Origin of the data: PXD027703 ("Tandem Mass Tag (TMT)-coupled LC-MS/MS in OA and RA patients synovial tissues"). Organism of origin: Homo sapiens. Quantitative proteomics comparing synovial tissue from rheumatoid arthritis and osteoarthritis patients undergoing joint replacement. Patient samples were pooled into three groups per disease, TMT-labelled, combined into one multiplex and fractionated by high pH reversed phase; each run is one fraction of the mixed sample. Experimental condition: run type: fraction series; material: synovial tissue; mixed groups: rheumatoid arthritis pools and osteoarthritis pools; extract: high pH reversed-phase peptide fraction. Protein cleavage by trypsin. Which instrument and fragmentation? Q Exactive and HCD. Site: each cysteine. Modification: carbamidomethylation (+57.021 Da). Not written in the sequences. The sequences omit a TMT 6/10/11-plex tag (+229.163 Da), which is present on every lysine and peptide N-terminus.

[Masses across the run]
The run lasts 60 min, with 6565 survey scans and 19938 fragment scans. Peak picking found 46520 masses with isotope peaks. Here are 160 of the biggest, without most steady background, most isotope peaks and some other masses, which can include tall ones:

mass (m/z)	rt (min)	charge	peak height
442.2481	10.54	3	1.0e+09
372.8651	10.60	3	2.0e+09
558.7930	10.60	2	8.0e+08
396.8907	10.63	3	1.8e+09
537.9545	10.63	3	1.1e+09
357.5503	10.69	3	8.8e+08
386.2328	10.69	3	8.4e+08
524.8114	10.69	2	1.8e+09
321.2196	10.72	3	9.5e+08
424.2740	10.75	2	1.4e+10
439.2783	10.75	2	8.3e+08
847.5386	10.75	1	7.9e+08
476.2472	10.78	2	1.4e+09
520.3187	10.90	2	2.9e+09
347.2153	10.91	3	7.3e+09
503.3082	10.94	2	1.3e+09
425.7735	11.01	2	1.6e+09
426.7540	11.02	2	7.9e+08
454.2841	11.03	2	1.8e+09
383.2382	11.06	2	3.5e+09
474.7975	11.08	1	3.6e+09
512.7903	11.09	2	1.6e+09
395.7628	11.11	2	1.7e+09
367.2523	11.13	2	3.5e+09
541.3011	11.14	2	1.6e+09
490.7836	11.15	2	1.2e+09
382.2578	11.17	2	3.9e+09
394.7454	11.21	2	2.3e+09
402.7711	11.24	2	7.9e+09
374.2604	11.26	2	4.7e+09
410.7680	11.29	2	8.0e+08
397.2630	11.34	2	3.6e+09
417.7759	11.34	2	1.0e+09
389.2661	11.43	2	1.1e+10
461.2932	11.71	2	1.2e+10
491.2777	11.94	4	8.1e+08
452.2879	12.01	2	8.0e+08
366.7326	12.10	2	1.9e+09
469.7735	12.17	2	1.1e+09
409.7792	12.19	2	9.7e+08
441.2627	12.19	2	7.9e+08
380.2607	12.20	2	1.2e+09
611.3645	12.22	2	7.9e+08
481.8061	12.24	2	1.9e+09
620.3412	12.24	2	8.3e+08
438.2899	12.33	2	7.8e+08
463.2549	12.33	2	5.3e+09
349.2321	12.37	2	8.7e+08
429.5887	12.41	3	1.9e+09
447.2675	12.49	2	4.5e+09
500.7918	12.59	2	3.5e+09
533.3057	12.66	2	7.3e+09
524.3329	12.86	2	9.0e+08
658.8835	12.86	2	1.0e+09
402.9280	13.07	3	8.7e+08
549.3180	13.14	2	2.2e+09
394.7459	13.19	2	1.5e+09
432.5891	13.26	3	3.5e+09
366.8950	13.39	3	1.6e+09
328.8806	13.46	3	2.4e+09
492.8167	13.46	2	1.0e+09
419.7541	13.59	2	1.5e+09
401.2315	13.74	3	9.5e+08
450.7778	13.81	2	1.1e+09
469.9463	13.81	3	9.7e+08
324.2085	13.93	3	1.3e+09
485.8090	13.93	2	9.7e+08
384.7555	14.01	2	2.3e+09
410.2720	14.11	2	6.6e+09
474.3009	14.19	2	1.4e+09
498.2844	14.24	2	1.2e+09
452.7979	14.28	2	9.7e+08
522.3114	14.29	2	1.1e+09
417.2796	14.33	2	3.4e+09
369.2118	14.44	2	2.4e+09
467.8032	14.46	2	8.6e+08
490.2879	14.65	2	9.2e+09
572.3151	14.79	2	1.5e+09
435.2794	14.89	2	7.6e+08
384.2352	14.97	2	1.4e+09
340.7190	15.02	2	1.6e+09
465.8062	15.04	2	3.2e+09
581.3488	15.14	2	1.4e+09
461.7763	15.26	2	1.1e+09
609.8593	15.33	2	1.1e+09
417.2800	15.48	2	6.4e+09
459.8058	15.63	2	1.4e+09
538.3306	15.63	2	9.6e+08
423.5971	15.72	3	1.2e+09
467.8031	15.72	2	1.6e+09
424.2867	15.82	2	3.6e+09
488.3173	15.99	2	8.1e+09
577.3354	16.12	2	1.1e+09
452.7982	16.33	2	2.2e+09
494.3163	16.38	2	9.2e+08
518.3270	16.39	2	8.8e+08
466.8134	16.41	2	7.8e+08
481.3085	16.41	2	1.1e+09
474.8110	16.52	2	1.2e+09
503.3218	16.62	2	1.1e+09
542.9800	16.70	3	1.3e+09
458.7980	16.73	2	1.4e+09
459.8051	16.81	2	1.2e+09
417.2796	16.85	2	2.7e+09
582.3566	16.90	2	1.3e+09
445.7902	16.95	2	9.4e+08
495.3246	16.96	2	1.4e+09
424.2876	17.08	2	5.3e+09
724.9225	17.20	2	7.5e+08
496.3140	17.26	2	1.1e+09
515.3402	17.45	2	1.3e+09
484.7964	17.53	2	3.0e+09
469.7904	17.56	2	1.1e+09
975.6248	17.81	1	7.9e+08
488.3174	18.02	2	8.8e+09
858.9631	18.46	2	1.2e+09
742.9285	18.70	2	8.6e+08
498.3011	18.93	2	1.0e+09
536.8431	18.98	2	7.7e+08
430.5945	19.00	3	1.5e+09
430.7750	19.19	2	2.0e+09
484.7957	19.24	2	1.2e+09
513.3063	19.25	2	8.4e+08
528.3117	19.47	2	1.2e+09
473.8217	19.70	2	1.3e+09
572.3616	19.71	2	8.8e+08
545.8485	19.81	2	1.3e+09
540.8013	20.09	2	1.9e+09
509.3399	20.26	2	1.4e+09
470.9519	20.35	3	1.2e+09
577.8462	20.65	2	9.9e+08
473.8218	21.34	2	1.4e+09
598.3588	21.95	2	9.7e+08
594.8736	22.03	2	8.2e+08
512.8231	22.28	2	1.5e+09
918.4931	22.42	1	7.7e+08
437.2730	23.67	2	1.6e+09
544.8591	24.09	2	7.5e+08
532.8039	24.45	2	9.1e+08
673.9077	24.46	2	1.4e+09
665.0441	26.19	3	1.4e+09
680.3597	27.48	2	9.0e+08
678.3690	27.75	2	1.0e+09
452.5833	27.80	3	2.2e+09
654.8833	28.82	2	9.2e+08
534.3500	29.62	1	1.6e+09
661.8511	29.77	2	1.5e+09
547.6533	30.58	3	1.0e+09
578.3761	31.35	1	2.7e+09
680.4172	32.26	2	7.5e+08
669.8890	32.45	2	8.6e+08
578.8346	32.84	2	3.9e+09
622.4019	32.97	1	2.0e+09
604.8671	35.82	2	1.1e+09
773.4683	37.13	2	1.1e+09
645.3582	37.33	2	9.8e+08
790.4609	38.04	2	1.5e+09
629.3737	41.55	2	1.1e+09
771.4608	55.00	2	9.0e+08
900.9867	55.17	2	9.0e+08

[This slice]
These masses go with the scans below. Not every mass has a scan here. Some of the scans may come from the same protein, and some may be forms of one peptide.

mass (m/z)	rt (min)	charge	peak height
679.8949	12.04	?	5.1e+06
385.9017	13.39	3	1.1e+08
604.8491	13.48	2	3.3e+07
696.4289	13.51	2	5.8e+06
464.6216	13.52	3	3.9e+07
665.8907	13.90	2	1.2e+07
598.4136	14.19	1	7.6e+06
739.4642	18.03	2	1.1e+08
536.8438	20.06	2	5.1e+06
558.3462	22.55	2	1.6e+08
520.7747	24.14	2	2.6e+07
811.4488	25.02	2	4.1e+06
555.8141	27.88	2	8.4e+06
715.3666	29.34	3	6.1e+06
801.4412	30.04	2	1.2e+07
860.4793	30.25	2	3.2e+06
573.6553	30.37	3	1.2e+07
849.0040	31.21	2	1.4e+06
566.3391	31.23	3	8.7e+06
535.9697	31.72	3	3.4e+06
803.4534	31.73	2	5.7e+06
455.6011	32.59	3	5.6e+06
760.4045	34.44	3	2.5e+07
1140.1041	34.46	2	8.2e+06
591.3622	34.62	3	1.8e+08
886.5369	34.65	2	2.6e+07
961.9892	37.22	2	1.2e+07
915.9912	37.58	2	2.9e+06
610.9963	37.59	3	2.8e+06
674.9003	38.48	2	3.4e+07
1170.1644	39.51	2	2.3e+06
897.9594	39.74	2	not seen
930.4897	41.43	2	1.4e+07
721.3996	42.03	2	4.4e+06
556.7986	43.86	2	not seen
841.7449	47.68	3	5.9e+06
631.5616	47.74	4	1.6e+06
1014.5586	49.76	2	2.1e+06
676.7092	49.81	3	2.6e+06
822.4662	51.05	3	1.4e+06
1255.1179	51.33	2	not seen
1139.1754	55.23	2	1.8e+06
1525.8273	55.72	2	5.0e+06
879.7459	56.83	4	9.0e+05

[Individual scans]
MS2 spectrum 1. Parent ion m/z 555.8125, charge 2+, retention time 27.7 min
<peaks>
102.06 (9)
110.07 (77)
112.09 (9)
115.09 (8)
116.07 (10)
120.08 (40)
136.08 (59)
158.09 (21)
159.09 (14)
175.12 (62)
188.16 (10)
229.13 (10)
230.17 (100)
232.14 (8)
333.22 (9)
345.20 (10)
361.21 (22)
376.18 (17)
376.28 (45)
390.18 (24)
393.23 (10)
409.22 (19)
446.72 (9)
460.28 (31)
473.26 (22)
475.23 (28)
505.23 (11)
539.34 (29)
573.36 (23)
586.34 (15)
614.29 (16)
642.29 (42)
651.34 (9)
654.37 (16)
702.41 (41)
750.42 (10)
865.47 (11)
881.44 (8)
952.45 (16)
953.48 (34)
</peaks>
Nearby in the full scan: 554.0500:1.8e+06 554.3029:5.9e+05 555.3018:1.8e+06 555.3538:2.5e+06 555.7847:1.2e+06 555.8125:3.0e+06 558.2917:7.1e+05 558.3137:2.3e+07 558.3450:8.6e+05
Rank 1: MVIEYAR, probability 99%
Peak labels: 102.06 [imm E] | 112.09 [imm R-NH3] | 136.08 [imm Y] | 158.09 [y1-NH3] | 175.12 [y1] | 229.13 [y2-NH3] | 230.17 [cleaved tag] | 333.22 [a1] | 361.21 [b1] | 409.22 [y3] | 460.28 [b2] | 573.36 [b3] | 651.34 [y5] | 702.41 [b4] | 750.42 [y6] | 865.47 [b5]

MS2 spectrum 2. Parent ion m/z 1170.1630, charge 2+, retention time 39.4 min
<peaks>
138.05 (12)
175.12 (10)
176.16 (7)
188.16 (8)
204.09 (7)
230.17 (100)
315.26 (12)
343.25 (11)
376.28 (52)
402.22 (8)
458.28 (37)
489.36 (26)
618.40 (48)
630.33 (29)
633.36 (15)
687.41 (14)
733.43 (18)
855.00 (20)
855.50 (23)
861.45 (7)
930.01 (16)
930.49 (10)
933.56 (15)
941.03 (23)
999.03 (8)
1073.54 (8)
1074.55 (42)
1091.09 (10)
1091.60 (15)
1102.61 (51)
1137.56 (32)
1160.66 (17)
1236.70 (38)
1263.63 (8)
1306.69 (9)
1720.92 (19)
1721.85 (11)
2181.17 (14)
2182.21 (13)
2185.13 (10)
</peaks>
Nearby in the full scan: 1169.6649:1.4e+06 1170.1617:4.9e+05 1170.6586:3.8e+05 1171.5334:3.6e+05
Rank 1: IDGDKDGFVTVDELK selected as M+1, probability 99%
Peak labels: 230.17 [cleaved tag] | 315.26 [a1] | 343.25 [b1] | 376.28 [y1] | 458.28 [b2] | 489.36 [y2] | 618.40 [y3] | 630.33 [b4] | 733.43 [y4] | 855.00 [y11^2] | 855.50 [y11^2 M+1] | 941.03 [y13^2] | 1102.61 [b6] | 1160.66 [parent-H2O^2] | 1236.70 [y9] | 1720.92 [b12]

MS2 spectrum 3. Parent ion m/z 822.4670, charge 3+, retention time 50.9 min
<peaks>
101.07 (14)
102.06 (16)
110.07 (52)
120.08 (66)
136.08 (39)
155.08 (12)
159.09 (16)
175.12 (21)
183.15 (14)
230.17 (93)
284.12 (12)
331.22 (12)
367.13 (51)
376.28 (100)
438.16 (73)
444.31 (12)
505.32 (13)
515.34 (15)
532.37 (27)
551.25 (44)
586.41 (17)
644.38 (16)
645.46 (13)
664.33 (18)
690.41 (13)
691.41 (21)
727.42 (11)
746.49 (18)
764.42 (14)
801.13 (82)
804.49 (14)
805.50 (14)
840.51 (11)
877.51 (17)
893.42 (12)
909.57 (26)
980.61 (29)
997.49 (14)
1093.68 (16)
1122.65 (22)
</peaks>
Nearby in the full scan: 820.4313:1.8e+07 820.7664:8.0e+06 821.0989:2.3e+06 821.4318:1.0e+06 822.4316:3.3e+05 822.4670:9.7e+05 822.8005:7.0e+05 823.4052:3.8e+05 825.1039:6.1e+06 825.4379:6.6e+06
Rank 1: TLAEM[Oxidation]LLQEAEEEKK, probability 90%
Peak labels: 101.07 [imm Q] | 102.06 [imm E] | 230.17 [cleaved tag] | 331.22 [b1] | 376.28 [y1] | 444.31 [b2] | 515.34 [b3] | 644.38 [b4] | 727.42 [b5-CH4SO] | 801.13 [parent-CH4SO^3] | 840.51 [b6-CH4SO]

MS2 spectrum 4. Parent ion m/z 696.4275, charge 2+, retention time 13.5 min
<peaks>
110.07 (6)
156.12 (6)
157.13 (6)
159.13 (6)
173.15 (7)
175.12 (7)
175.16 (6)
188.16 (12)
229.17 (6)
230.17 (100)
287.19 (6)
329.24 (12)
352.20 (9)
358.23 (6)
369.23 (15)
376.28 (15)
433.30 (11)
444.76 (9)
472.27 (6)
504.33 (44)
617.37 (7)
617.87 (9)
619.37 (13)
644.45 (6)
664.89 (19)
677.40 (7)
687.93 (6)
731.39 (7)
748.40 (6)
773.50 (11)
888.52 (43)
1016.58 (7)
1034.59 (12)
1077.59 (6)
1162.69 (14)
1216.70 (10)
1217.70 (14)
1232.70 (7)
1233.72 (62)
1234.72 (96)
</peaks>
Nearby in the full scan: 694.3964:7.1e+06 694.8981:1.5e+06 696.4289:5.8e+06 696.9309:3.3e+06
Rank 1: GKEDAGK, probability 99%
Peak labels: 230.17 [cleaved tag] | 287.19 [b1] | 376.28 [y1] | 433.30 [y2] | 444.76 [b4^2] | 504.33 [y3] | 644.45 [b2] | 748.40 [y5] | 773.50 [b3] | 888.52 [b4] | 1016.58 [b6]

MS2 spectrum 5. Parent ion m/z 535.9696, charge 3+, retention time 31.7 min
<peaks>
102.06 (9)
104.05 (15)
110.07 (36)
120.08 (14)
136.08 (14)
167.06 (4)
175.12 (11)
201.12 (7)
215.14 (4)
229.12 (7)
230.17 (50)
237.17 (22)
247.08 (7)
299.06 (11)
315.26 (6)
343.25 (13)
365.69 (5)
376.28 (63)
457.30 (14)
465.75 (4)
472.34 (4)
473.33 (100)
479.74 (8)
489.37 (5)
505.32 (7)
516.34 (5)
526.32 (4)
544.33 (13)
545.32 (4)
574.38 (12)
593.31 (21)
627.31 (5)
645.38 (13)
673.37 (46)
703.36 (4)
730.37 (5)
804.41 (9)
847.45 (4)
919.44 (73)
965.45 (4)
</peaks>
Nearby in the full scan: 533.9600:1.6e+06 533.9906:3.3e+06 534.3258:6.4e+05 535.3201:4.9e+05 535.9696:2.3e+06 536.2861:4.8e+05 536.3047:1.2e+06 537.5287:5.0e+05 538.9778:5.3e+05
Rank 1: LNSEMDITPK, probability 99%
Peak labels: 102.06 [imm E] | 104.05 [imm M] | 201.12 [internal DI-CO] | 215.14 [internal IT] | 229.12 [internal DI] | 230.17 [cleaved tag] | 237.17 [y2^2] | 247.08 [internal MD] | 315.26 [a1] | 343.25 [b1] | 376.28 [y1] | 457.30 [b2] | 473.33 [y2] | 516.34 [a3] | 526.32 [b3-H2O] | 544.33 [b3] | 574.38 [y3] | 645.38 [a4] | 673.37 [b4] | 804.41 [b5] | 919.44 [b6]

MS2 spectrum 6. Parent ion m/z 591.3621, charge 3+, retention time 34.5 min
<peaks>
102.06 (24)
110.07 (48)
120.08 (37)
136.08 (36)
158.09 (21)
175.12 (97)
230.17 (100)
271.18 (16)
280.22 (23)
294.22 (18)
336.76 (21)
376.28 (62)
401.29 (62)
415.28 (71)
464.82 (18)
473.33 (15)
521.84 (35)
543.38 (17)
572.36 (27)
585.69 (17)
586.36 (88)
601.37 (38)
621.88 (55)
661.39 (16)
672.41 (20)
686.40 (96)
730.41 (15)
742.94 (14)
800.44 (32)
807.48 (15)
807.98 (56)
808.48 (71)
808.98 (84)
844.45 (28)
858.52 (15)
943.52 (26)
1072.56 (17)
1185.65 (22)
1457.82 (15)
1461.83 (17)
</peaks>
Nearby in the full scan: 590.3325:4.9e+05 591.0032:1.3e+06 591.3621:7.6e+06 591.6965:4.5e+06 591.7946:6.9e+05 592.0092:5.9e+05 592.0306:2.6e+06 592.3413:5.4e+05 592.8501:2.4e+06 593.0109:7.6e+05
Rank 1: KLEVNEAELLR, probability 99%
Peak labels: 102.06 [imm E] | 158.09 [y1-NH3] | 175.12 [y1] | 230.17 [cleaved tag] | 271.18 [y2-NH3] | 294.22 [b1^2] | 401.29 [y3] | 415.28 [b3^2] | 464.82 [b4^2] | 521.84 [b5^2] | 585.69 [parent-NH3^3] | 586.36 [b6^2] | 601.37 [y5] | 621.88 [b7^2] | 686.40 [b8^2] | 730.41 [y6] | 742.94 [b9^2] | 844.45 [y7] | 943.52 [y8] | 1072.56 [y9] | 1185.65 [y10]

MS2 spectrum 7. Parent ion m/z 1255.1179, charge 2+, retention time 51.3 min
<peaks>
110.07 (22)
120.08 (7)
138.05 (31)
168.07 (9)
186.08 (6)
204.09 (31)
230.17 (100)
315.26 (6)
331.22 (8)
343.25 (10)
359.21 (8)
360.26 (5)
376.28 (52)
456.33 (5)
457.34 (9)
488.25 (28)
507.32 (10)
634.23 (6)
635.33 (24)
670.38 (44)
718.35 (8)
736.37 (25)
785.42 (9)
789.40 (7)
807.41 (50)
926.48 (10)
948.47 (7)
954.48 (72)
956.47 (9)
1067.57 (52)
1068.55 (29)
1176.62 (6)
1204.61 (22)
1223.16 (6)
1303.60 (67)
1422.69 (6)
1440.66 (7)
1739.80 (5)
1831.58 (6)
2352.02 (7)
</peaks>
Rank 1: EEFTAFLHPEEYDYMK selected as M+2, probability 99%
Peak labels: 110.07 [imm H] | 120.08 [imm F] | 230.17 [cleaved tag] | 331.22 [a1] | 359.21 [b1] | 376.28 [y1] | 488.25 [b2] | 507.32 [y2] | 635.33 [b3] | 670.38 [y3] | 718.35 [b4-H2O] | 736.37 [b4] | 785.42 [y4] | 789.40 [b5-H2O] | 807.41 [b5] | 926.48 [a6] | 948.47 [y5] | 954.48 [b6] | 1067.57 [b7] | 1204.61 [b8] | 1303.60 [y8] | 1440.66 [y9]

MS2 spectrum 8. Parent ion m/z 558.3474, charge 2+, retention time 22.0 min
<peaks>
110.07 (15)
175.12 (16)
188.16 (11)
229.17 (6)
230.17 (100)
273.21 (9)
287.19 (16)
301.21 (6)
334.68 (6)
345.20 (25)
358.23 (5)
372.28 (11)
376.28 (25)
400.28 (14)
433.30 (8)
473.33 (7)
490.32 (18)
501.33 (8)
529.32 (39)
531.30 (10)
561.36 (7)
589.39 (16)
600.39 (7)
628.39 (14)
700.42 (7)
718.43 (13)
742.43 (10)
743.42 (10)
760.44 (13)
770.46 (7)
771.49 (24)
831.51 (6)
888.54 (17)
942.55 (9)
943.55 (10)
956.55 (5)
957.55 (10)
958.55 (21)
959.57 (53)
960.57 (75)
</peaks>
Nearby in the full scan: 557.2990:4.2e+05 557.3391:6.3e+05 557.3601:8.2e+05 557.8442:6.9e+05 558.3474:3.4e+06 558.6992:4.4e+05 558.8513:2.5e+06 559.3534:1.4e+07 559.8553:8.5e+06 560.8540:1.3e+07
Rank 1: no reliable match

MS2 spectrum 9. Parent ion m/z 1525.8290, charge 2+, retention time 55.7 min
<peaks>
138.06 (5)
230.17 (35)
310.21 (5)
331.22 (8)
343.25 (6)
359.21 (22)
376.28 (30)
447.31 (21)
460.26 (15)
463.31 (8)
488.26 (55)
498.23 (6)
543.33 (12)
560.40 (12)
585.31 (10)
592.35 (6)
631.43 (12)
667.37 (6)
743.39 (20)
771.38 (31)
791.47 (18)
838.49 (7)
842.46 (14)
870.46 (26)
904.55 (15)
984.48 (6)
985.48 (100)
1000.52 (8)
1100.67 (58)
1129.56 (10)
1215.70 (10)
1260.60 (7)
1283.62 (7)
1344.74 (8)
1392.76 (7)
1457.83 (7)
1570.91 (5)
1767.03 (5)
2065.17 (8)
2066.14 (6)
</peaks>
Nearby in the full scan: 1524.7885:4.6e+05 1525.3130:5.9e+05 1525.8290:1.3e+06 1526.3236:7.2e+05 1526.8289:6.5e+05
Rank 1: EEPWVDPNSPVLLEDPVLCALAK selected as M+1, probability 99%
Peak labels: 230.17 [cleaved tag] | 310.21 [internal PVL] | 331.22 [a1] | 359.21 [b1] | 376.28 [y1] | 447.31 [y2] | 460.26 [a2] | 488.26 [b2] | 498.23 [internal PWVD] | 560.40 [y3] | 585.31 [b3] | 631.43 [y4] | 667.37 [internal PVLLED] | 743.39 [a4] | 771.38 [b4] | 791.47 [y5] | 842.46 [a5] | 870.46 [b5] | 904.55 [y6] | 985.48 [b6] | 1100.67 [y8] | 1215.70 [y9] | 1283.62 [b9] | 1344.74 [y10] | 1457.83 [y11] | 1570.91 [y12] | 1767.03 [y14] | 2065.17 [y17]

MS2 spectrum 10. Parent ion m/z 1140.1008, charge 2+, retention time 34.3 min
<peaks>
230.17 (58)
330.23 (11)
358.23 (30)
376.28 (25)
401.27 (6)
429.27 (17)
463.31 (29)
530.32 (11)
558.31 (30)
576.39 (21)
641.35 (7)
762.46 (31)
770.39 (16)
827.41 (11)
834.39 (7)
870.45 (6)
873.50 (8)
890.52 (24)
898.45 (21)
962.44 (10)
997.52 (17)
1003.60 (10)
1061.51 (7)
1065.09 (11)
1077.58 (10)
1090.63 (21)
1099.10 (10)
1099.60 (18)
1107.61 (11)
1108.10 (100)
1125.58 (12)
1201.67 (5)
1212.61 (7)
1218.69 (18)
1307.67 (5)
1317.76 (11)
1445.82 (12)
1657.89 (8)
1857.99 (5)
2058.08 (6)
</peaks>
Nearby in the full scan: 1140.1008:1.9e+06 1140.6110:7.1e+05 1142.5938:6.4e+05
Rank 1: QAEM[Oxidation]EGAVQSIQGELSK, probability 99%
Peak labels: 230.17 [cleaved tag] | 330.23 [a1] | 358.23 [b1] | 376.28 [y1] | 401.27 [a2] | 429.27 [b2] | 463.31 [y2] | 530.32 [a3] | 558.31 [b3] | 576.39 [y3] | 762.46 [y5] | 770.39 [b5-CH4SO] | 827.41 [b6-CH4SO] | 834.39 [b5] | 873.50 [y6-NH3] | 890.52 [y6] | 898.45 [b7-CH4SO] | 962.44 [b7] | 997.52 [b8-CH4SO] | 1003.60 [y7] | 1061.51 [b8] | 1090.63 [y8] | 1108.10 [parent-CH4SO^2] | 1125.58 [b9-CH4SO] | 1201.67 [y9-NH3] | 1212.61 [b10-CH4SO] | 1218.69 [y9] | 1317.76 [y10] | 1445.82 [y12] | 1657.89 [y14-CH4SO]

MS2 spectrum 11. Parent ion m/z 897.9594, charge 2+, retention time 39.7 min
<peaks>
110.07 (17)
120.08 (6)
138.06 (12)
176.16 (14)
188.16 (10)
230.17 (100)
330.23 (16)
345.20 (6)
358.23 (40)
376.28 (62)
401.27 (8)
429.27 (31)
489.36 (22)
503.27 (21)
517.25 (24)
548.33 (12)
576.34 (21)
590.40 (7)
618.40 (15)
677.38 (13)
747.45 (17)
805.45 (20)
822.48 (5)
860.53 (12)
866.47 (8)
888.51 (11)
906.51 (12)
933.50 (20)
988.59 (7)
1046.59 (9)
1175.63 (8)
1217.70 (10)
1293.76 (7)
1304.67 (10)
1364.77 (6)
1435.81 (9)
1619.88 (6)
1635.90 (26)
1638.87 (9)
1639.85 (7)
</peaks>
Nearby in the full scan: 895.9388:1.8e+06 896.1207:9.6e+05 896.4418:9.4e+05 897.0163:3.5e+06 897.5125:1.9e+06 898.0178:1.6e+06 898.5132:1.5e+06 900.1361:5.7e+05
Rank 1: DGDWWTGTVGDK, probability 99%
Peak labels: 230.17 [cleaved tag] | 345.20 [b1] | 376.28 [y1] | 517.25 [b3] | 548.33 [y3] | 805.45 [y6] | 888.51 [y7-H2O] | 906.51 [y7]
Apparently also in the isolation window: QAFTQQIEELK, 2+, precursor 897.02. Ions: 429.27 [b2] | 489.36 [y2] | 576.34 [b3] | 618.40 [y3] | 677.38 [b4] | 747.45 [y4] | 860.53 [y5] | 933.50 [b6] | 988.59 [y6] | 1046.59 [b7] | 1175.63 [b8] | 1217.70 [y8] | 1304.67 [b9] | 1364.77 [y9]

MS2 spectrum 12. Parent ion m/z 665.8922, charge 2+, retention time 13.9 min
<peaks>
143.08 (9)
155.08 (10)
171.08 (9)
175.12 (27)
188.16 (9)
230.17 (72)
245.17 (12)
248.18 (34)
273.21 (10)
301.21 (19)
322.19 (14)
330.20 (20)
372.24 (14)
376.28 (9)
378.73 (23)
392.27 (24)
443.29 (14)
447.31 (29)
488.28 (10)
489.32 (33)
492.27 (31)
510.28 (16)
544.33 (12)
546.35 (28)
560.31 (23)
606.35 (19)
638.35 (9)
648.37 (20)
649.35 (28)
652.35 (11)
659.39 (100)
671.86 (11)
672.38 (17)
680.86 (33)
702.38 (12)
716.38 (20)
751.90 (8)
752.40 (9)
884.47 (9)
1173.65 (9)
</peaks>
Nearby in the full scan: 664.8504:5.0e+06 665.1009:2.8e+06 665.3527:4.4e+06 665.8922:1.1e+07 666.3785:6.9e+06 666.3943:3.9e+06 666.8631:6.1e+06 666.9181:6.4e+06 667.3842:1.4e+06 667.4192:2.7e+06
Rank 1: AAATQPDAK, probability 99%
Peak labels: 230.17 [cleaved tag] | 273.21 [a1] | 301.21 [b1] | 330.20 [y4^2] | 372.24 [b2] | 376.28 [y1] | 443.29 [b3] | 447.31 [y2] | 544.33 [b4] | 659.39 [y4] | 884.47 [b7]

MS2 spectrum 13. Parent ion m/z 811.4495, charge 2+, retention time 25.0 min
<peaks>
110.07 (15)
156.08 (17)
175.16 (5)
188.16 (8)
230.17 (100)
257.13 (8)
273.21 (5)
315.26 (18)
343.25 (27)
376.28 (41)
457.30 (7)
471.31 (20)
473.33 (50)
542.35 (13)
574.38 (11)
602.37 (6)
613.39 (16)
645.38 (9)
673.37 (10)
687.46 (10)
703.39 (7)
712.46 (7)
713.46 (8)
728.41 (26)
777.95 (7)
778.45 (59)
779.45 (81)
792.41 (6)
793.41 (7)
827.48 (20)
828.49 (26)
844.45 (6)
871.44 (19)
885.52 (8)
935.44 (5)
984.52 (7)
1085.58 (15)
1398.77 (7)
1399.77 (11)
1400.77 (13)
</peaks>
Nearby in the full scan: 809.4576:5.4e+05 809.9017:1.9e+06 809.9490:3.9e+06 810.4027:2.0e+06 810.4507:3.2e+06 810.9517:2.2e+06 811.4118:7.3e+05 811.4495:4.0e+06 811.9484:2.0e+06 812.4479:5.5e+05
Relative to scan 5, the neutral mass is about 16.00 Da heavier. Shared peaks include scan 5's b1, b2, b4, y1, y2 and y3. Shifted by that mass: that scan's b6 to 935.44.
Rank 1: LNSEM[Oxidation]DITPK, probability 99%
Peak labels: 230.17 [cleaved tag] | 315.26 [a1] | 343.25 [b1] | 376.28 [y1] | 457.30 [b2] | 473.33 [y2] | 574.38 [y3] | 645.38 [a4] | 673.37 [b4] | 687.46 [y4] | 779.45 [parent-CH4SO^2] | 871.44 [b6-CH4SO] | 935.44 [b6] | 984.52 [b7-CH4SO]

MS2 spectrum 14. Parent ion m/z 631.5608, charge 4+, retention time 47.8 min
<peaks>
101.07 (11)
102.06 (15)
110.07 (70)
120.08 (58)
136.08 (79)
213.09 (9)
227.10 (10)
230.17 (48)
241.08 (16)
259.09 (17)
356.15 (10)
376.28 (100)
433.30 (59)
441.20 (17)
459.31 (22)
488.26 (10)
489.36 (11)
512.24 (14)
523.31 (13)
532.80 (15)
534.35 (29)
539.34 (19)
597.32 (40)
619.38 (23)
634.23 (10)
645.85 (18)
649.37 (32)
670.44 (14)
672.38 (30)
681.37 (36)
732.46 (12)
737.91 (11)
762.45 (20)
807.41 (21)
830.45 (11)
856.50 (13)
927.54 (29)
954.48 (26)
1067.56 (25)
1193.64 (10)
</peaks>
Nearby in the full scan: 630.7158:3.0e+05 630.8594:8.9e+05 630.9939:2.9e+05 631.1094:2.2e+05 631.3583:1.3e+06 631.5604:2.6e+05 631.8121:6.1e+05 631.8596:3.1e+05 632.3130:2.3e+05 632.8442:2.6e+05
Rank 1: EEFTAFLHPEEYDYM[Oxidation]K, probability 90%
Peak labels: 102.06 [imm E] | 110.07 [imm H] | 120.08 [imm F] | 136.08 [imm Y] | 230.17 [cleaved tag] | 356.15 [internal PEE] | 376.28 [y1] | 459.31 [y2-CH4SO] | 488.26 [b2] | 523.31 [y2] | 634.23 [internal PEEYD] | 807.41 [b5] | 954.48 [b6] | 1067.56 [b7]

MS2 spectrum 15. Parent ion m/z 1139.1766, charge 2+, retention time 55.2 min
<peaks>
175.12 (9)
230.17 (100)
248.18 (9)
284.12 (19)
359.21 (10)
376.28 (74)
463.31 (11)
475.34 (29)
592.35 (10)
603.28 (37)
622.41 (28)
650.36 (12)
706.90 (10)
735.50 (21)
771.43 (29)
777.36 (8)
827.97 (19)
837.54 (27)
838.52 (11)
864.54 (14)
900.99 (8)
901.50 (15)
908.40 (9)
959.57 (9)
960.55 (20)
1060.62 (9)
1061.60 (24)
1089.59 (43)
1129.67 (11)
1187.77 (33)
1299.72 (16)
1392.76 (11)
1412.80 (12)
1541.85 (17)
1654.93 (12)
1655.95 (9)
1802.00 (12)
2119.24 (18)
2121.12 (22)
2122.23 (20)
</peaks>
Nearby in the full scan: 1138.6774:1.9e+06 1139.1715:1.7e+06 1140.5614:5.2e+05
Rank 1: EEDKEPLIELFVK selected as M+1, probability 99%
Peak labels: 230.17 [cleaved tag] | 359.21 [b1] | 376.28 [y1] | 475.34 [y2] | 603.28 [b3] | 622.41 [y3] | 650.36 [b7^2] | 706.90 [b8^2] | 735.50 [y4] | 771.43 [b9^2] | 827.97 [b10^2] | 837.54 [y10^2] | 864.54 [y5] | 901.50 [b11^2] | 959.57 [y12^2] | 960.55 [b4] | 1061.60 [a5] | 1089.59 [b5] | 1129.67 [parent-H2O^2] | 1187.77 [y8] | 1299.72 [b7] | 1412.80 [b8] | 1541.85 [b9] | 1654.93 [b10] | 1802.00 [b11]

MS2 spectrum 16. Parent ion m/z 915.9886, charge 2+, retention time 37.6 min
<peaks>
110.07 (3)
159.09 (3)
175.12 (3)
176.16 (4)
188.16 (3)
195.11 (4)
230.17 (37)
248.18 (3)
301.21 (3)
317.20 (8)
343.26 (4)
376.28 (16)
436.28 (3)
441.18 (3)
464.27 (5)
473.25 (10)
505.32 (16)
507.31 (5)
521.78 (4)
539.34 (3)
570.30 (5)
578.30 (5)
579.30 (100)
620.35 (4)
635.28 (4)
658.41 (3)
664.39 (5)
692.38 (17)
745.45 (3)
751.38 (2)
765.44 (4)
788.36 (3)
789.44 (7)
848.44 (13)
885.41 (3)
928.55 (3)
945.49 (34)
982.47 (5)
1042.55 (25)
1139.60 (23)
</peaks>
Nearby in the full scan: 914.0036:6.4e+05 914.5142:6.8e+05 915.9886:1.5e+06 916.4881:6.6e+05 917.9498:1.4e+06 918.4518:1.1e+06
Rank 1: SFDIPPPPMDEK, probability 99%
Peak labels: 195.11 [internal PP] | 230.17 [cleaved tag] | 317.20 [b1] | 376.28 [y1] | 436.28 [a2] | 441.18 [internal PPMD] | 464.27 [b2] | 473.25 [y6^2] | 505.32 [y2] | 521.78 [y7^2] | 570.30 [y8^2] | 579.30 [b3] | 620.35 [y3] | 635.28 [internal PPPPMD] | 664.39 [a4] | 692.38 [b4] | 751.38 [y4] | 789.44 [b5] | 848.44 [y5] | 945.49 [y6] | 1042.55 [y7] | 1139.60 [y8]

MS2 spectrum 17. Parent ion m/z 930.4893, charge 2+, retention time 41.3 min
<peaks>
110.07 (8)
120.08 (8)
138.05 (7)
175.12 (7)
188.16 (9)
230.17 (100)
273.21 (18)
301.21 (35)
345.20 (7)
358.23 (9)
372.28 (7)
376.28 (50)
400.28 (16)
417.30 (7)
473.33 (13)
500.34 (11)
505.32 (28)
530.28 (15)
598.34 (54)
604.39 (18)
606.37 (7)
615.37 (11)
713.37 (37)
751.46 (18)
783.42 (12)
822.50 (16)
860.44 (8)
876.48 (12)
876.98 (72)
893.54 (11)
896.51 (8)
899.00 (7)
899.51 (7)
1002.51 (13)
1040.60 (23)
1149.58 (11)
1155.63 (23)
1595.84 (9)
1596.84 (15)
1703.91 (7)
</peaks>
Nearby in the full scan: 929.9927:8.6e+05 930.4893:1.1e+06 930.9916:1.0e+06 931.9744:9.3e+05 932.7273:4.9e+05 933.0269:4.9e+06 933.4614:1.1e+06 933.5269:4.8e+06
Rank 1: unassigned

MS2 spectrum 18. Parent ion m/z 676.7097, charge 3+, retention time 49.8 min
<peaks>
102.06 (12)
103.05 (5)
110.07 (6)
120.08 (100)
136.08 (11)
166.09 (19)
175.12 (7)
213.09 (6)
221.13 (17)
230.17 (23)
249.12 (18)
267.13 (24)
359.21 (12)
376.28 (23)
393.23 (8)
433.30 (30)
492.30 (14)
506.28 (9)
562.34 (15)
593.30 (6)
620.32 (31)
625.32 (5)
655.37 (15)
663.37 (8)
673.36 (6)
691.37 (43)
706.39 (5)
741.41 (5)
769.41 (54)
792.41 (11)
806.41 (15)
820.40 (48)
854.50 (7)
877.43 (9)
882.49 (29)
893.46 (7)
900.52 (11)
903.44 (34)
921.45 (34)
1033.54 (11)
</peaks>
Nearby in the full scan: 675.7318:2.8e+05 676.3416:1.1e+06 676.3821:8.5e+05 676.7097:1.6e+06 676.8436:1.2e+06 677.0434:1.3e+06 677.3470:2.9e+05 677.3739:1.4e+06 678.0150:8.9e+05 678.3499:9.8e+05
Rank 1: YVYNIIGGLDEEGK, probability 99%
Peak labels: 102.06 [imm E] | 136.08 [imm Y] | 230.17 [cleaved tag] | 376.28 [y1] | 393.23 [b1] | 433.30 [y2] | 492.30 [b2] | 562.34 [y3] | 655.37 [b3] | 741.41 [a4] | 769.41 [b4] | 806.41 [y5] | 854.50 [a5] | 882.49 [b5] | 1033.54 [y8]

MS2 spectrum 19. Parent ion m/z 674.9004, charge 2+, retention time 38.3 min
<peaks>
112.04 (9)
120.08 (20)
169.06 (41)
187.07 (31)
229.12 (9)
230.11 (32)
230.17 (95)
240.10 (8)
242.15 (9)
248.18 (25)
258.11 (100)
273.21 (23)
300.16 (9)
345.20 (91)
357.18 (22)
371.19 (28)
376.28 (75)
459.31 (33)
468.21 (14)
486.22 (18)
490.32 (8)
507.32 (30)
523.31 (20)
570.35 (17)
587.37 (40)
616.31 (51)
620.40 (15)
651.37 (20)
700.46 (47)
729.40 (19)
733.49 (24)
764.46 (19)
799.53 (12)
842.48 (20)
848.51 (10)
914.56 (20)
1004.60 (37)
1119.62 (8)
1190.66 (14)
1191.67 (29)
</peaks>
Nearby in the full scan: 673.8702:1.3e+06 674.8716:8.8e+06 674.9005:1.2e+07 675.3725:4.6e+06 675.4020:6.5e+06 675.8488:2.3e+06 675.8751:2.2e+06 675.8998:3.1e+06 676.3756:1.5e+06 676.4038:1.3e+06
Rank 1: N[Deamidated]GVDLLMK, probability 99%
Peak labels: 230.17 [cleaved tag] | 345.20 [b1] | 376.28 [y1] | 507.32 [y2] | 616.31 [b4] | 620.40 [y3] | 729.40 [b5] | 733.49 [y4] | 842.48 [b6] | 848.51 [y5] | 1004.60 [y7]

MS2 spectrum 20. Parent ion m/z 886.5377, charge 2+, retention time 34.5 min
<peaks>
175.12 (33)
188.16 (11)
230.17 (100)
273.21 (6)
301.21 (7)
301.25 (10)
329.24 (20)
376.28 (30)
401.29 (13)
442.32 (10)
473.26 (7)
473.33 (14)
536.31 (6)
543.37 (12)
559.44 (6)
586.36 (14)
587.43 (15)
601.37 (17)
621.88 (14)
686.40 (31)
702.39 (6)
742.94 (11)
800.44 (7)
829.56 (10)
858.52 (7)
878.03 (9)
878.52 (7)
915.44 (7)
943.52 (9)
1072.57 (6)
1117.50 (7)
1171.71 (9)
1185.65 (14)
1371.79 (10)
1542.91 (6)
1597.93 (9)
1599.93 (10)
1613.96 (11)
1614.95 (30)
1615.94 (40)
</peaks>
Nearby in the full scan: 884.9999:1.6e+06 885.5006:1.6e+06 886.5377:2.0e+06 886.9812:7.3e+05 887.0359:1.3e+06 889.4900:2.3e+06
Same neutral mass as scan 6, in a different charge state and at about the same time. The peaks in common include that scan's b8^2, b9^2, y1, y3, y5, y8, y9 and y10.
Rank 1: KLEVNEAELLR, probability 99%
Peak labels: 175.12 [y1] | 230.17 [cleaved tag] | 401.29 [y3] | 559.44 [a1] | 586.36 [b6^2] | 587.43 [b1] | 601.37 [y5] | 621.88 [b7^2] | 686.40 [b8^2] | 742.94 [b9^2] | 829.56 [b3] | 878.03 [parent-NH3^2] | 943.52 [y8] | 1072.57 [y9] | 1171.71 [b6] | 1185.65 [y10] | 1371.79 [b8]

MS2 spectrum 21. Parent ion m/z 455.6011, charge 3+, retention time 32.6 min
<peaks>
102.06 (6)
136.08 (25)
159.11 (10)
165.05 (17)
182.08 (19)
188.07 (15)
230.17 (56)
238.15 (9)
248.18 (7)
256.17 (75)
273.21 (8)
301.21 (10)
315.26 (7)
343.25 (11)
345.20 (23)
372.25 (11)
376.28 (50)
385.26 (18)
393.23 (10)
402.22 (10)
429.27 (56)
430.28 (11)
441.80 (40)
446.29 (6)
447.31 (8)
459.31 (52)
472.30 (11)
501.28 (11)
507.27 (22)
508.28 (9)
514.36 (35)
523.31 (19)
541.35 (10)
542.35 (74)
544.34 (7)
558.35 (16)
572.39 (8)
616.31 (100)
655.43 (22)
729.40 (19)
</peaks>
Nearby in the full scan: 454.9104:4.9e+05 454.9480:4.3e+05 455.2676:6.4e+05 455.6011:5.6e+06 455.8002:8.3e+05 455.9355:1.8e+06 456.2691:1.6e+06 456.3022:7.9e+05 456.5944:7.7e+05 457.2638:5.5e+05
Compared with scan 19, this peptide measures about 16.00 Da heavier. Shared peaks include that scan's b1, b4, b5 and y1. Moved by the same mass: scan 19's y2 to 523.31.
Rank 1: N[Deamidated]GVDLLM[Oxidation]K, probability 99%
Peak labels: 230.17 [cleaved tag] | 345.20 [b1] | 376.28 [y1] | 402.22 [b2] | 459.31 [y2-CH4SO] | 501.28 [b3] | 523.31 [y2] | 616.31 [b4] | 729.40 [b5]

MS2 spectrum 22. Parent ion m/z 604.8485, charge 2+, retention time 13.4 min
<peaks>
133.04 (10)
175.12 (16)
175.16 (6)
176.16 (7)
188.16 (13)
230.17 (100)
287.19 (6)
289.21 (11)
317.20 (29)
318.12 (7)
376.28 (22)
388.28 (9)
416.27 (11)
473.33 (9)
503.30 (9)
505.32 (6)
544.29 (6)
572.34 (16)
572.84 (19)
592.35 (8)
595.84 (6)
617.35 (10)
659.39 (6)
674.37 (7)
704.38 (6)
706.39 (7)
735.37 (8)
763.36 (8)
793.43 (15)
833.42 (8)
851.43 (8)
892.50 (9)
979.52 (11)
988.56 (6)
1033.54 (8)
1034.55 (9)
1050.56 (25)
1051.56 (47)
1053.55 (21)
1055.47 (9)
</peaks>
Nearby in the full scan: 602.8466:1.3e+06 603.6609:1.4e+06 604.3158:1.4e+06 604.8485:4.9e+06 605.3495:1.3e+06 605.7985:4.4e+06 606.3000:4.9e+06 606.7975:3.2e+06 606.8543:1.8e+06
Rank 1: SVSNTDK, probability 99%
Peak labels: 230.17 [cleaved tag] | 289.21 [a1] | 317.20 [b1] | 376.28 [y1] | 388.28 [a2] | 416.27 [b2] | 503.30 [b3] | 592.35 [y3] | 595.84 [parent-H2O^2] | 617.35 [b4] | 706.39 [y4] | 793.43 [y5] | 833.42 [b6] | 892.50 [y6]

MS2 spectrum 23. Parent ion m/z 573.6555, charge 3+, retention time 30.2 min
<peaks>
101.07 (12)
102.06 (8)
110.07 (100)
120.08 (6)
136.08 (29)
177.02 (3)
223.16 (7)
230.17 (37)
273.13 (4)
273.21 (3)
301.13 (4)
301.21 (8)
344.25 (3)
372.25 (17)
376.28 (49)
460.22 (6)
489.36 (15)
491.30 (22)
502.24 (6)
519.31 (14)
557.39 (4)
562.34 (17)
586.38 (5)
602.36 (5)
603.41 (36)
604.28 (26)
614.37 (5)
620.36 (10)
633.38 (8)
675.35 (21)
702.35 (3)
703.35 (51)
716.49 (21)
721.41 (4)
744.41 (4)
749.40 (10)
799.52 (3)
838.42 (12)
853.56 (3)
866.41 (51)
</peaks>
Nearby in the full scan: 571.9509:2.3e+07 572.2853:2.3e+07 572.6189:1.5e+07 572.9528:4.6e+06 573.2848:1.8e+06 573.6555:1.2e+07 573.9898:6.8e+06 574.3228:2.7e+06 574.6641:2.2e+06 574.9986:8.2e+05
Rank 1: DDSGVYHINLK, probability 99%
Peak labels: 110.07 [imm H] | 136.08 [imm Y] | 230.17 [cleaved tag] | 273.13 [internal YH-CO] | 301.13 [internal YH] | 376.28 [y1] | 460.22 [b2] | 489.36 [y2] | 502.24 [b7^2] | 586.38 [y3-NH3] | 603.41 [y3] | 604.28 [b4] | 675.35 [a5] | 703.35 [b5] | 716.49 [y4] | 838.42 [a6] | 866.41 [b6]

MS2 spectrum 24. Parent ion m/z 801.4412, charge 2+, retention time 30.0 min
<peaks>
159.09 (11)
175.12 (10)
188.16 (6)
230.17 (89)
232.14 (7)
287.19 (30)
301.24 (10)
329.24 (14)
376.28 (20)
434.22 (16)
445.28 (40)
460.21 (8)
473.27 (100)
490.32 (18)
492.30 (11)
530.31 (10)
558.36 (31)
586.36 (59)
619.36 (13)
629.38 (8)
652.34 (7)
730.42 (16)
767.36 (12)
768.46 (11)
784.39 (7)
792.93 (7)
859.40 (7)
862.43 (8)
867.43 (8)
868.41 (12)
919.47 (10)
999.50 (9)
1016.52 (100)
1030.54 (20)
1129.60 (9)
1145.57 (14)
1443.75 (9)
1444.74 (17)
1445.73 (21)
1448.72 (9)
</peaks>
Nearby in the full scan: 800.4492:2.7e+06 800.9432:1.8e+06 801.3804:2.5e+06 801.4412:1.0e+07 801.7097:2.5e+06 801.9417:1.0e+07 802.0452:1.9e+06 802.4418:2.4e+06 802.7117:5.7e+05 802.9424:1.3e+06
Rank 1: GWIPGNEENK, probability 99%
Peak labels: 159.09 [imm W] | 230.17 [cleaved tag] | 287.19 [b1] | 376.28 [y1] | 445.28 [a2] | 473.27 [b2] | 490.32 [y2] | 558.36 [a3] | 586.36 [b3] | 619.36 [y3] | 792.93 [parent-NH3^2] | 919.47 [y6] | 999.50 [y7-NH3] | 1016.52 [y7] | 1129.60 [y8]

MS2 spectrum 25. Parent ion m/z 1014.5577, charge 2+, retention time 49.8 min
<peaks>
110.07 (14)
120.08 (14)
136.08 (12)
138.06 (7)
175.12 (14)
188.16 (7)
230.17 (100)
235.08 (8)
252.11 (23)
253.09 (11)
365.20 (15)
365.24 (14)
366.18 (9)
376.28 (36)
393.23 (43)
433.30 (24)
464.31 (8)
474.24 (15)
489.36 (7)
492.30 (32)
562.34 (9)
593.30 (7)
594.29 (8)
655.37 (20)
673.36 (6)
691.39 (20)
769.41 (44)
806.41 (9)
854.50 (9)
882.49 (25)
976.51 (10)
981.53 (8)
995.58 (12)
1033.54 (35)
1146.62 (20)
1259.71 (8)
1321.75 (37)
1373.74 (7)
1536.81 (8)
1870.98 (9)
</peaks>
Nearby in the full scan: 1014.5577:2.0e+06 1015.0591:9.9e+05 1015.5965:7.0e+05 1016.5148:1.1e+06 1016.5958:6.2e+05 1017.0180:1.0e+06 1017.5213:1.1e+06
Same neutral mass as scan 18, in a different charge state and at about the same time. Recurring here: that scan's b3, b4, b5, y1, y2, y3, y5 and y8.
Rank 1: YVYNIIGGLDEEGK, probability 99%
Peak labels: 136.08 [imm Y] | 230.17 [cleaved tag] | 365.24 [a1] | 376.28 [y1] | 393.23 [b1] | 433.30 [y2] | 492.30 [b2] | 562.34 [y3] | 655.37 [b3] | 691.39 [y4] | 769.41 [b4] | 806.41 [y5] | 854.50 [a5] | 882.49 [b5] | 976.51 [y7] | 995.58 [b6] | 1033.54 [y8] | 1146.62 [y9] | 1259.71 [y10] | 1373.74 [y11] | 1536.81 [y12]

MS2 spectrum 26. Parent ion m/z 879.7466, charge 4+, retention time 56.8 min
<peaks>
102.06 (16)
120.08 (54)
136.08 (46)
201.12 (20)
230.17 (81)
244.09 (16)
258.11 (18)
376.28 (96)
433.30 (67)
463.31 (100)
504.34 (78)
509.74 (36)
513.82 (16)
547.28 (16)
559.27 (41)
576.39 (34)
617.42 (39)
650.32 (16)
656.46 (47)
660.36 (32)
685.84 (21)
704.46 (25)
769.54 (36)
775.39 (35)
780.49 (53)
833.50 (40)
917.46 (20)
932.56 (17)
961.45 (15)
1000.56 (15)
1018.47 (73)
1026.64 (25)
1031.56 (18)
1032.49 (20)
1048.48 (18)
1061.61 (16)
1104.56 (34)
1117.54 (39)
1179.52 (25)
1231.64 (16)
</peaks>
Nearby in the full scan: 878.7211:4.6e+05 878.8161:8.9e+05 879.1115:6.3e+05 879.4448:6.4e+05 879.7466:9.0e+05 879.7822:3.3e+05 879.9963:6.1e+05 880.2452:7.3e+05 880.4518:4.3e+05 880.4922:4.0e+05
Rank 1: LVTLLQEVDTIEQETIKPLDDCQK, probability 90%
Peak labels: 102.06 [imm E] | 230.17 [cleaved tag] | 376.28 [y1] | 504.34 [y2] | 656.46 [b4] | 769.54 [b5] | 1026.64 [b7] | 1031.56 [y13^2] | 1104.56 [y7]

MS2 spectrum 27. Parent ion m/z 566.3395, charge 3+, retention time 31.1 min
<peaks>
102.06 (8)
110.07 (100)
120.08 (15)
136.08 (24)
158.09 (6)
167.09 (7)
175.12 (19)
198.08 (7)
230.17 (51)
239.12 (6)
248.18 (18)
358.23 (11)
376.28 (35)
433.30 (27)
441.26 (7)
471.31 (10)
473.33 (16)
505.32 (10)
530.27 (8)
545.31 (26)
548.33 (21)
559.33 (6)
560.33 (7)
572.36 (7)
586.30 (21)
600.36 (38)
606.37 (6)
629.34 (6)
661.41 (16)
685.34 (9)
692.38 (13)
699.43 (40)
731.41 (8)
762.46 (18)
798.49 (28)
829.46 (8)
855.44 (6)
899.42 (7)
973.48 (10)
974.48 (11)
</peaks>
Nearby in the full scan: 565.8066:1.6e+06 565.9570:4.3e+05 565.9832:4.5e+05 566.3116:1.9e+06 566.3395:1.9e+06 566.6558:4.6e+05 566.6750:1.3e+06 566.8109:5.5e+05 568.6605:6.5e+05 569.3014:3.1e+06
Rank 1: QLEVVHTLDGK, probability 99%
Peak labels: 102.06 [imm E] | 110.07 [imm H] | 230.17 [cleaved tag] | 239.12 [internal HT] | 358.23 [b1] | 376.28 [y1] | 433.30 [y2] | 441.26 [y6-H2O^2] | 471.31 [b2] | 548.33 [y3] | 560.33 [parent-H2O^3] | 572.36 [a3] | 600.36 [b3] | 661.41 [y4] | 699.43 [b4] | 762.46 [y5] | 798.49 [b5]
Apparently also in the isolation window: SLDFYTR, 2+, precursor 565.81. Ions: 175.12 [y1] | 545.31 [b3] | 586.30 [y4] | 692.38 [b4] | 855.44 [b5]

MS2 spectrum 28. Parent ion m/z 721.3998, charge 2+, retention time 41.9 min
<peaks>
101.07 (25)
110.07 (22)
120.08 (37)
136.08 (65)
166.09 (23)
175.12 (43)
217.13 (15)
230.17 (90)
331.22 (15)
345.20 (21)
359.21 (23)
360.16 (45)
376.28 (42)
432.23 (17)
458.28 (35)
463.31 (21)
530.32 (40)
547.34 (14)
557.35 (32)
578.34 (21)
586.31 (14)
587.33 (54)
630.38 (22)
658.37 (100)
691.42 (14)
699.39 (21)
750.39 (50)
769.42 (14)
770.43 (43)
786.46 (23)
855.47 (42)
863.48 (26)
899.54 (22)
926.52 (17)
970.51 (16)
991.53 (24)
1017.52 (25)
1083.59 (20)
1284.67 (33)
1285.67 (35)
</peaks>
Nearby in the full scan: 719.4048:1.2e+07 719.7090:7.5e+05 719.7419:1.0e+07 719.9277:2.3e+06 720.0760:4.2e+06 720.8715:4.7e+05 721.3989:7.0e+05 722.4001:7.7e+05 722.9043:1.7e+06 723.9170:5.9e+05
Rank 1: EIDYIQYLR, probability 99%
Peak labels: 101.07 [imm Q] | 136.08 [imm Y] | 175.12 [y1] | 230.17 [cleaved tag] | 331.22 [a1] | 359.21 [b1] | 587.33 [b3] | 750.39 [b4] | 855.47 [y6] | 863.48 [b5] | 970.51 [y7] | 991.53 [b6] | 1083.59 [y8]

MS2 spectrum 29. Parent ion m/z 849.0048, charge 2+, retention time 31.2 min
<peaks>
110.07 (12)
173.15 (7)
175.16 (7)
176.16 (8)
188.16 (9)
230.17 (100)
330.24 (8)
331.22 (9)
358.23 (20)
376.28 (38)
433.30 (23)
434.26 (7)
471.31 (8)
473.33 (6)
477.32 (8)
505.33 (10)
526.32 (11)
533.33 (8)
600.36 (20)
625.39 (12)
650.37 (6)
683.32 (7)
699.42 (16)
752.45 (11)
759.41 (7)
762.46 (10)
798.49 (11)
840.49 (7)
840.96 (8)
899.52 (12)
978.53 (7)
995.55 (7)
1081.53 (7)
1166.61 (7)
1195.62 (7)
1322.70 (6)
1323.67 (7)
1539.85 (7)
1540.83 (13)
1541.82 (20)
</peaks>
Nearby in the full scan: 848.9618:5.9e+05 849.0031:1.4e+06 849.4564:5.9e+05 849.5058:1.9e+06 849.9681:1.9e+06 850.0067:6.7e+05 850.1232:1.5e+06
The same neutral mass as scan 27, in a different charge state and at about the same time. The peaks in common include that scan's b1, b2, b3, b4, b5, y1, y2 and y5.
Rank 1: QLEVVHTLDGK, probability 99%
Peak labels: 110.07 [imm H] | 230.17 [cleaved tag] | 330.24 [a1] | 358.23 [b1] | 376.28 [y1] | 433.30 [y2] | 471.31 [b2] | 600.36 [b3] | 699.42 [b4] | 762.46 [y5] | 798.49 [b5] | 840.49 [parent-NH3^2] | 899.52 [y6]

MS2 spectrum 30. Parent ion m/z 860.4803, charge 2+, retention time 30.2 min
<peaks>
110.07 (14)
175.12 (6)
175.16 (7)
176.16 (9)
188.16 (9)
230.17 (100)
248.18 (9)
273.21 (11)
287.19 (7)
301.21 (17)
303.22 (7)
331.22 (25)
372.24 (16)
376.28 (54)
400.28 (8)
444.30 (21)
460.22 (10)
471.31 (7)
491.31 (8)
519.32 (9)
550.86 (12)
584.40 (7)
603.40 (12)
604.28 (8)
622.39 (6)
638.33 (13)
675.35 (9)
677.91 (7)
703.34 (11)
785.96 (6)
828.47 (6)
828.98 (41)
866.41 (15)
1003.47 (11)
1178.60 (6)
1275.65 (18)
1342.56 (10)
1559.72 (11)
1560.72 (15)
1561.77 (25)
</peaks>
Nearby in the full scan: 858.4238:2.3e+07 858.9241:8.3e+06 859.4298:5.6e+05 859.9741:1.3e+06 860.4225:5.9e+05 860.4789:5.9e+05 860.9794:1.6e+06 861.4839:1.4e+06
Rank 1: DDSGVYHINLK selected as M+1, probability 99%
Peak labels: 110.07 [imm H] | 230.17 [cleaved tag] | 376.28 [y1] | 460.22 [b2] | 603.40 [y3] | 604.28 [b4] | 675.35 [a5] | 703.34 [b5] | 866.41 [b6] | 1003.47 [b7]

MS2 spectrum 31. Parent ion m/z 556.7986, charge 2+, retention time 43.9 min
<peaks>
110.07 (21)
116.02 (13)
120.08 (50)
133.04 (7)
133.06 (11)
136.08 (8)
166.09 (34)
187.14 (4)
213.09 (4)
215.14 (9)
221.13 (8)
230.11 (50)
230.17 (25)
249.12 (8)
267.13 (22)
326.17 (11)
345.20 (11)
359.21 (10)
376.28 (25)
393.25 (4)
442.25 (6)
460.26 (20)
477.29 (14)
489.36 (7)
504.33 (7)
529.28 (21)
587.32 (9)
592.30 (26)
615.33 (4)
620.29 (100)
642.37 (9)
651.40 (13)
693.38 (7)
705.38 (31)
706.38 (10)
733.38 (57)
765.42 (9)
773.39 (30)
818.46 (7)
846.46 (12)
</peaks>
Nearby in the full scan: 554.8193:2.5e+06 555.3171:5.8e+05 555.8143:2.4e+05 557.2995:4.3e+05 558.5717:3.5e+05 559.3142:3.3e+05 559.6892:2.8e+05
Rank 1: ETCLITF, probability 99%
Peak labels: 120.08 [imm F] | 133.04 [imm C(cam)] | 166.09 [y1] | 187.14 [internal IT-CO] | 215.14 [internal IT] | 230.17 [cleaved tag] | 249.12 [y2-H2O] | 267.13 [y2] | 359.21 [b1] | 442.25 [b2-H2O] | 460.26 [b2] | 592.30 [a3] | 620.29 [b3] | 705.38 [a4] | 733.38 [b4] | 818.46 [a5] | 846.46 [b5]

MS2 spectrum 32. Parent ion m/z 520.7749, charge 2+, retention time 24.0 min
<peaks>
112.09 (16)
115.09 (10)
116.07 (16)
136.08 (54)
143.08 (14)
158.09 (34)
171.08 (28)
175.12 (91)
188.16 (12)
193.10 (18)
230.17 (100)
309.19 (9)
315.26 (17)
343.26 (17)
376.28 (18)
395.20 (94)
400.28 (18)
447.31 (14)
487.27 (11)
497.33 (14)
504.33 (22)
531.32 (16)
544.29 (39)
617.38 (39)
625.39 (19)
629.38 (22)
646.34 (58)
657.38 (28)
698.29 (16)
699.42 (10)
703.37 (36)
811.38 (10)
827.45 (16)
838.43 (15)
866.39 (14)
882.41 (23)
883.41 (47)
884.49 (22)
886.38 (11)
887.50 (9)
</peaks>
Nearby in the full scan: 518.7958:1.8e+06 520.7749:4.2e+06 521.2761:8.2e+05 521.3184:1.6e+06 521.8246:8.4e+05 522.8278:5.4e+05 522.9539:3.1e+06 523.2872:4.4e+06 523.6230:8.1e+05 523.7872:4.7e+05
Rank 1: LGMDGYR, probability 99%
Peak labels: 112.09 [imm R-NH3] | 136.08 [imm Y] | 158.09 [y1-NH3] | 175.12 [y1] | 230.17 [cleaved tag] | 315.26 [a1] | 343.26 [b1] | 395.20 [y3] | 400.28 [b2] | 531.32 [b3] | 646.34 [b4] | 698.29 [y6] | 703.37 [b5]

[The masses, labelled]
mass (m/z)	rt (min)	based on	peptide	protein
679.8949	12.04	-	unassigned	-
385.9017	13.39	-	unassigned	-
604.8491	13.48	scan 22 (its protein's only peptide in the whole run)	SVSNTDK	PWWP4 (rests on one peptide)
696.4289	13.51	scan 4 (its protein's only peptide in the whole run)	GKEDAGK	RER1 (rests on one peptide)
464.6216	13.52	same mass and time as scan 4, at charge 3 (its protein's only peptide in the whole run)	GKEDAGK	RER1 (rests on one peptide)
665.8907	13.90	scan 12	AAATQPDAK	SND1
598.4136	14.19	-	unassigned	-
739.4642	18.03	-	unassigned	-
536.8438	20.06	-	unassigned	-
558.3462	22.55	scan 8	unassigned	-
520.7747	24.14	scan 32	LGMDGYR	LYZ
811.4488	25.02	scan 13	LNSEM[Oxidation]DITPK	MYOF
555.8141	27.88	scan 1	MVIEYAR	HEXB
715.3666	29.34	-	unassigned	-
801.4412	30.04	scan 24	GWIPGNEENK	MYOF
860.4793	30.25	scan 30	DDSGVYHINLK selected as M+1	MYBPC1
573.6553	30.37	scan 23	DDSGVYHINLK	MYBPC1
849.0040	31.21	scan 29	QLEVVHTLDGK	UFL1
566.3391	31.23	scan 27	QLEVVHTLDGK	UFL1
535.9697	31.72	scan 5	LNSEMDITPK	MYOF
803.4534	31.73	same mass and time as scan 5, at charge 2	LNSEMDITPK	MYOF
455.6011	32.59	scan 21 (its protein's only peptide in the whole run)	N[Deamidated]GVDLLM[Oxidation]K	ARPC5 (or a close relative) (rests on one peptide)
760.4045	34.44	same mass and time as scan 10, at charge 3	QAEM[Oxidation]EGAVQSIQGELSK	CAVIN1
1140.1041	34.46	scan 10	QAEM[Oxidation]EGAVQSIQGELSK	CAVIN1
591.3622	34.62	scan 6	KLEVNEAELLR	CAVIN1
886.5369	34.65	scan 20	KLEVNEAELLR	CAVIN1
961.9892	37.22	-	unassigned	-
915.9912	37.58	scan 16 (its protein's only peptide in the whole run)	SFDIPPPPMDEK	PGAM2 (rests on one peptide)
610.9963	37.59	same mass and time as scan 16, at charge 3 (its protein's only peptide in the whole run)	SFDIPPPPMDEK	PGAM2 (rests on one peptide)
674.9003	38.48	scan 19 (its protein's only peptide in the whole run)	N[Deamidated]GVDLLMK	ARPC5 (or a close relative) (rests on one peptide)
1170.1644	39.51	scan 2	IDGDKDGFVTVDELK selected as M+1	CALU
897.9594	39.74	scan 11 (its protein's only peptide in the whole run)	DGDWWTGTVGDK	ITSN1 (rests on one peptide)
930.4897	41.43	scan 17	unassigned	-
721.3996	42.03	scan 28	EIDYIQYLR	OLFML1
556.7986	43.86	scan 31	ETCLITF	SND1
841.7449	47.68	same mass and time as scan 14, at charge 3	EEFTAFLHPEEYDYM[Oxidation]K	CALU
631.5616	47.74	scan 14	EEFTAFLHPEEYDYM[Oxidation]K	CALU
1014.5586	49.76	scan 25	YVYNIIGGLDEEGK	PSMB1
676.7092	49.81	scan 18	YVYNIIGGLDEEGK	PSMB1
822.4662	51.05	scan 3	TLAEM[Oxidation]LLQEAEEEKK	OLFML1
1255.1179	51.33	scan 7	EEFTAFLHPEEYDYMK selected as M+2	CALU
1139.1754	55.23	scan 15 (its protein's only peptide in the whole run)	EEDKEPLIELFVK selected as M+1	CLIC4 (rests on one peptide)
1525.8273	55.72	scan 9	EEPWVDPNSPVLLEDPVLCALAK selected as M+1	AKR1C1 (or a close relative)
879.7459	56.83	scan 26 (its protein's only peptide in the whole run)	LVTLLQEVDTIEQETIKPLDDCQK	CRLF3 (rests on one peptide)

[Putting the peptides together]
- Scans 2, 7 and 14: 2 peptides of Calumenin (CALU, O43852). These scans cover residues 80-94 and 174-189 of its 315 residues.
- Scans 3 and 28: 2 peptides of Olfactomedin-like protein 1 (OLFML1, Q6UWY5). These scans cover residues 98-106 and 118-132 of its 402 residues.
- Scans 5, 13 and 24: 2 peptides of Myoferlin (MYOF, Q9NZM1). These scans cover residues 1238-1247 and 1819-1828 of its 2061 residues.
- Scans 6, 10 and 20: 2 peptides of Caveolae-associated protein 1 (CAVIN1, Q6NZI2). These scans cover residues 79-95 and 137-147 of its 390 residues.
- Scans 12 and 31: 2 peptides of Staphylococcal nuclease domain-containing protein 1 (SND1, Q7KZF4). These scans cover residues 63-71 and 547-553 of its 910 residues.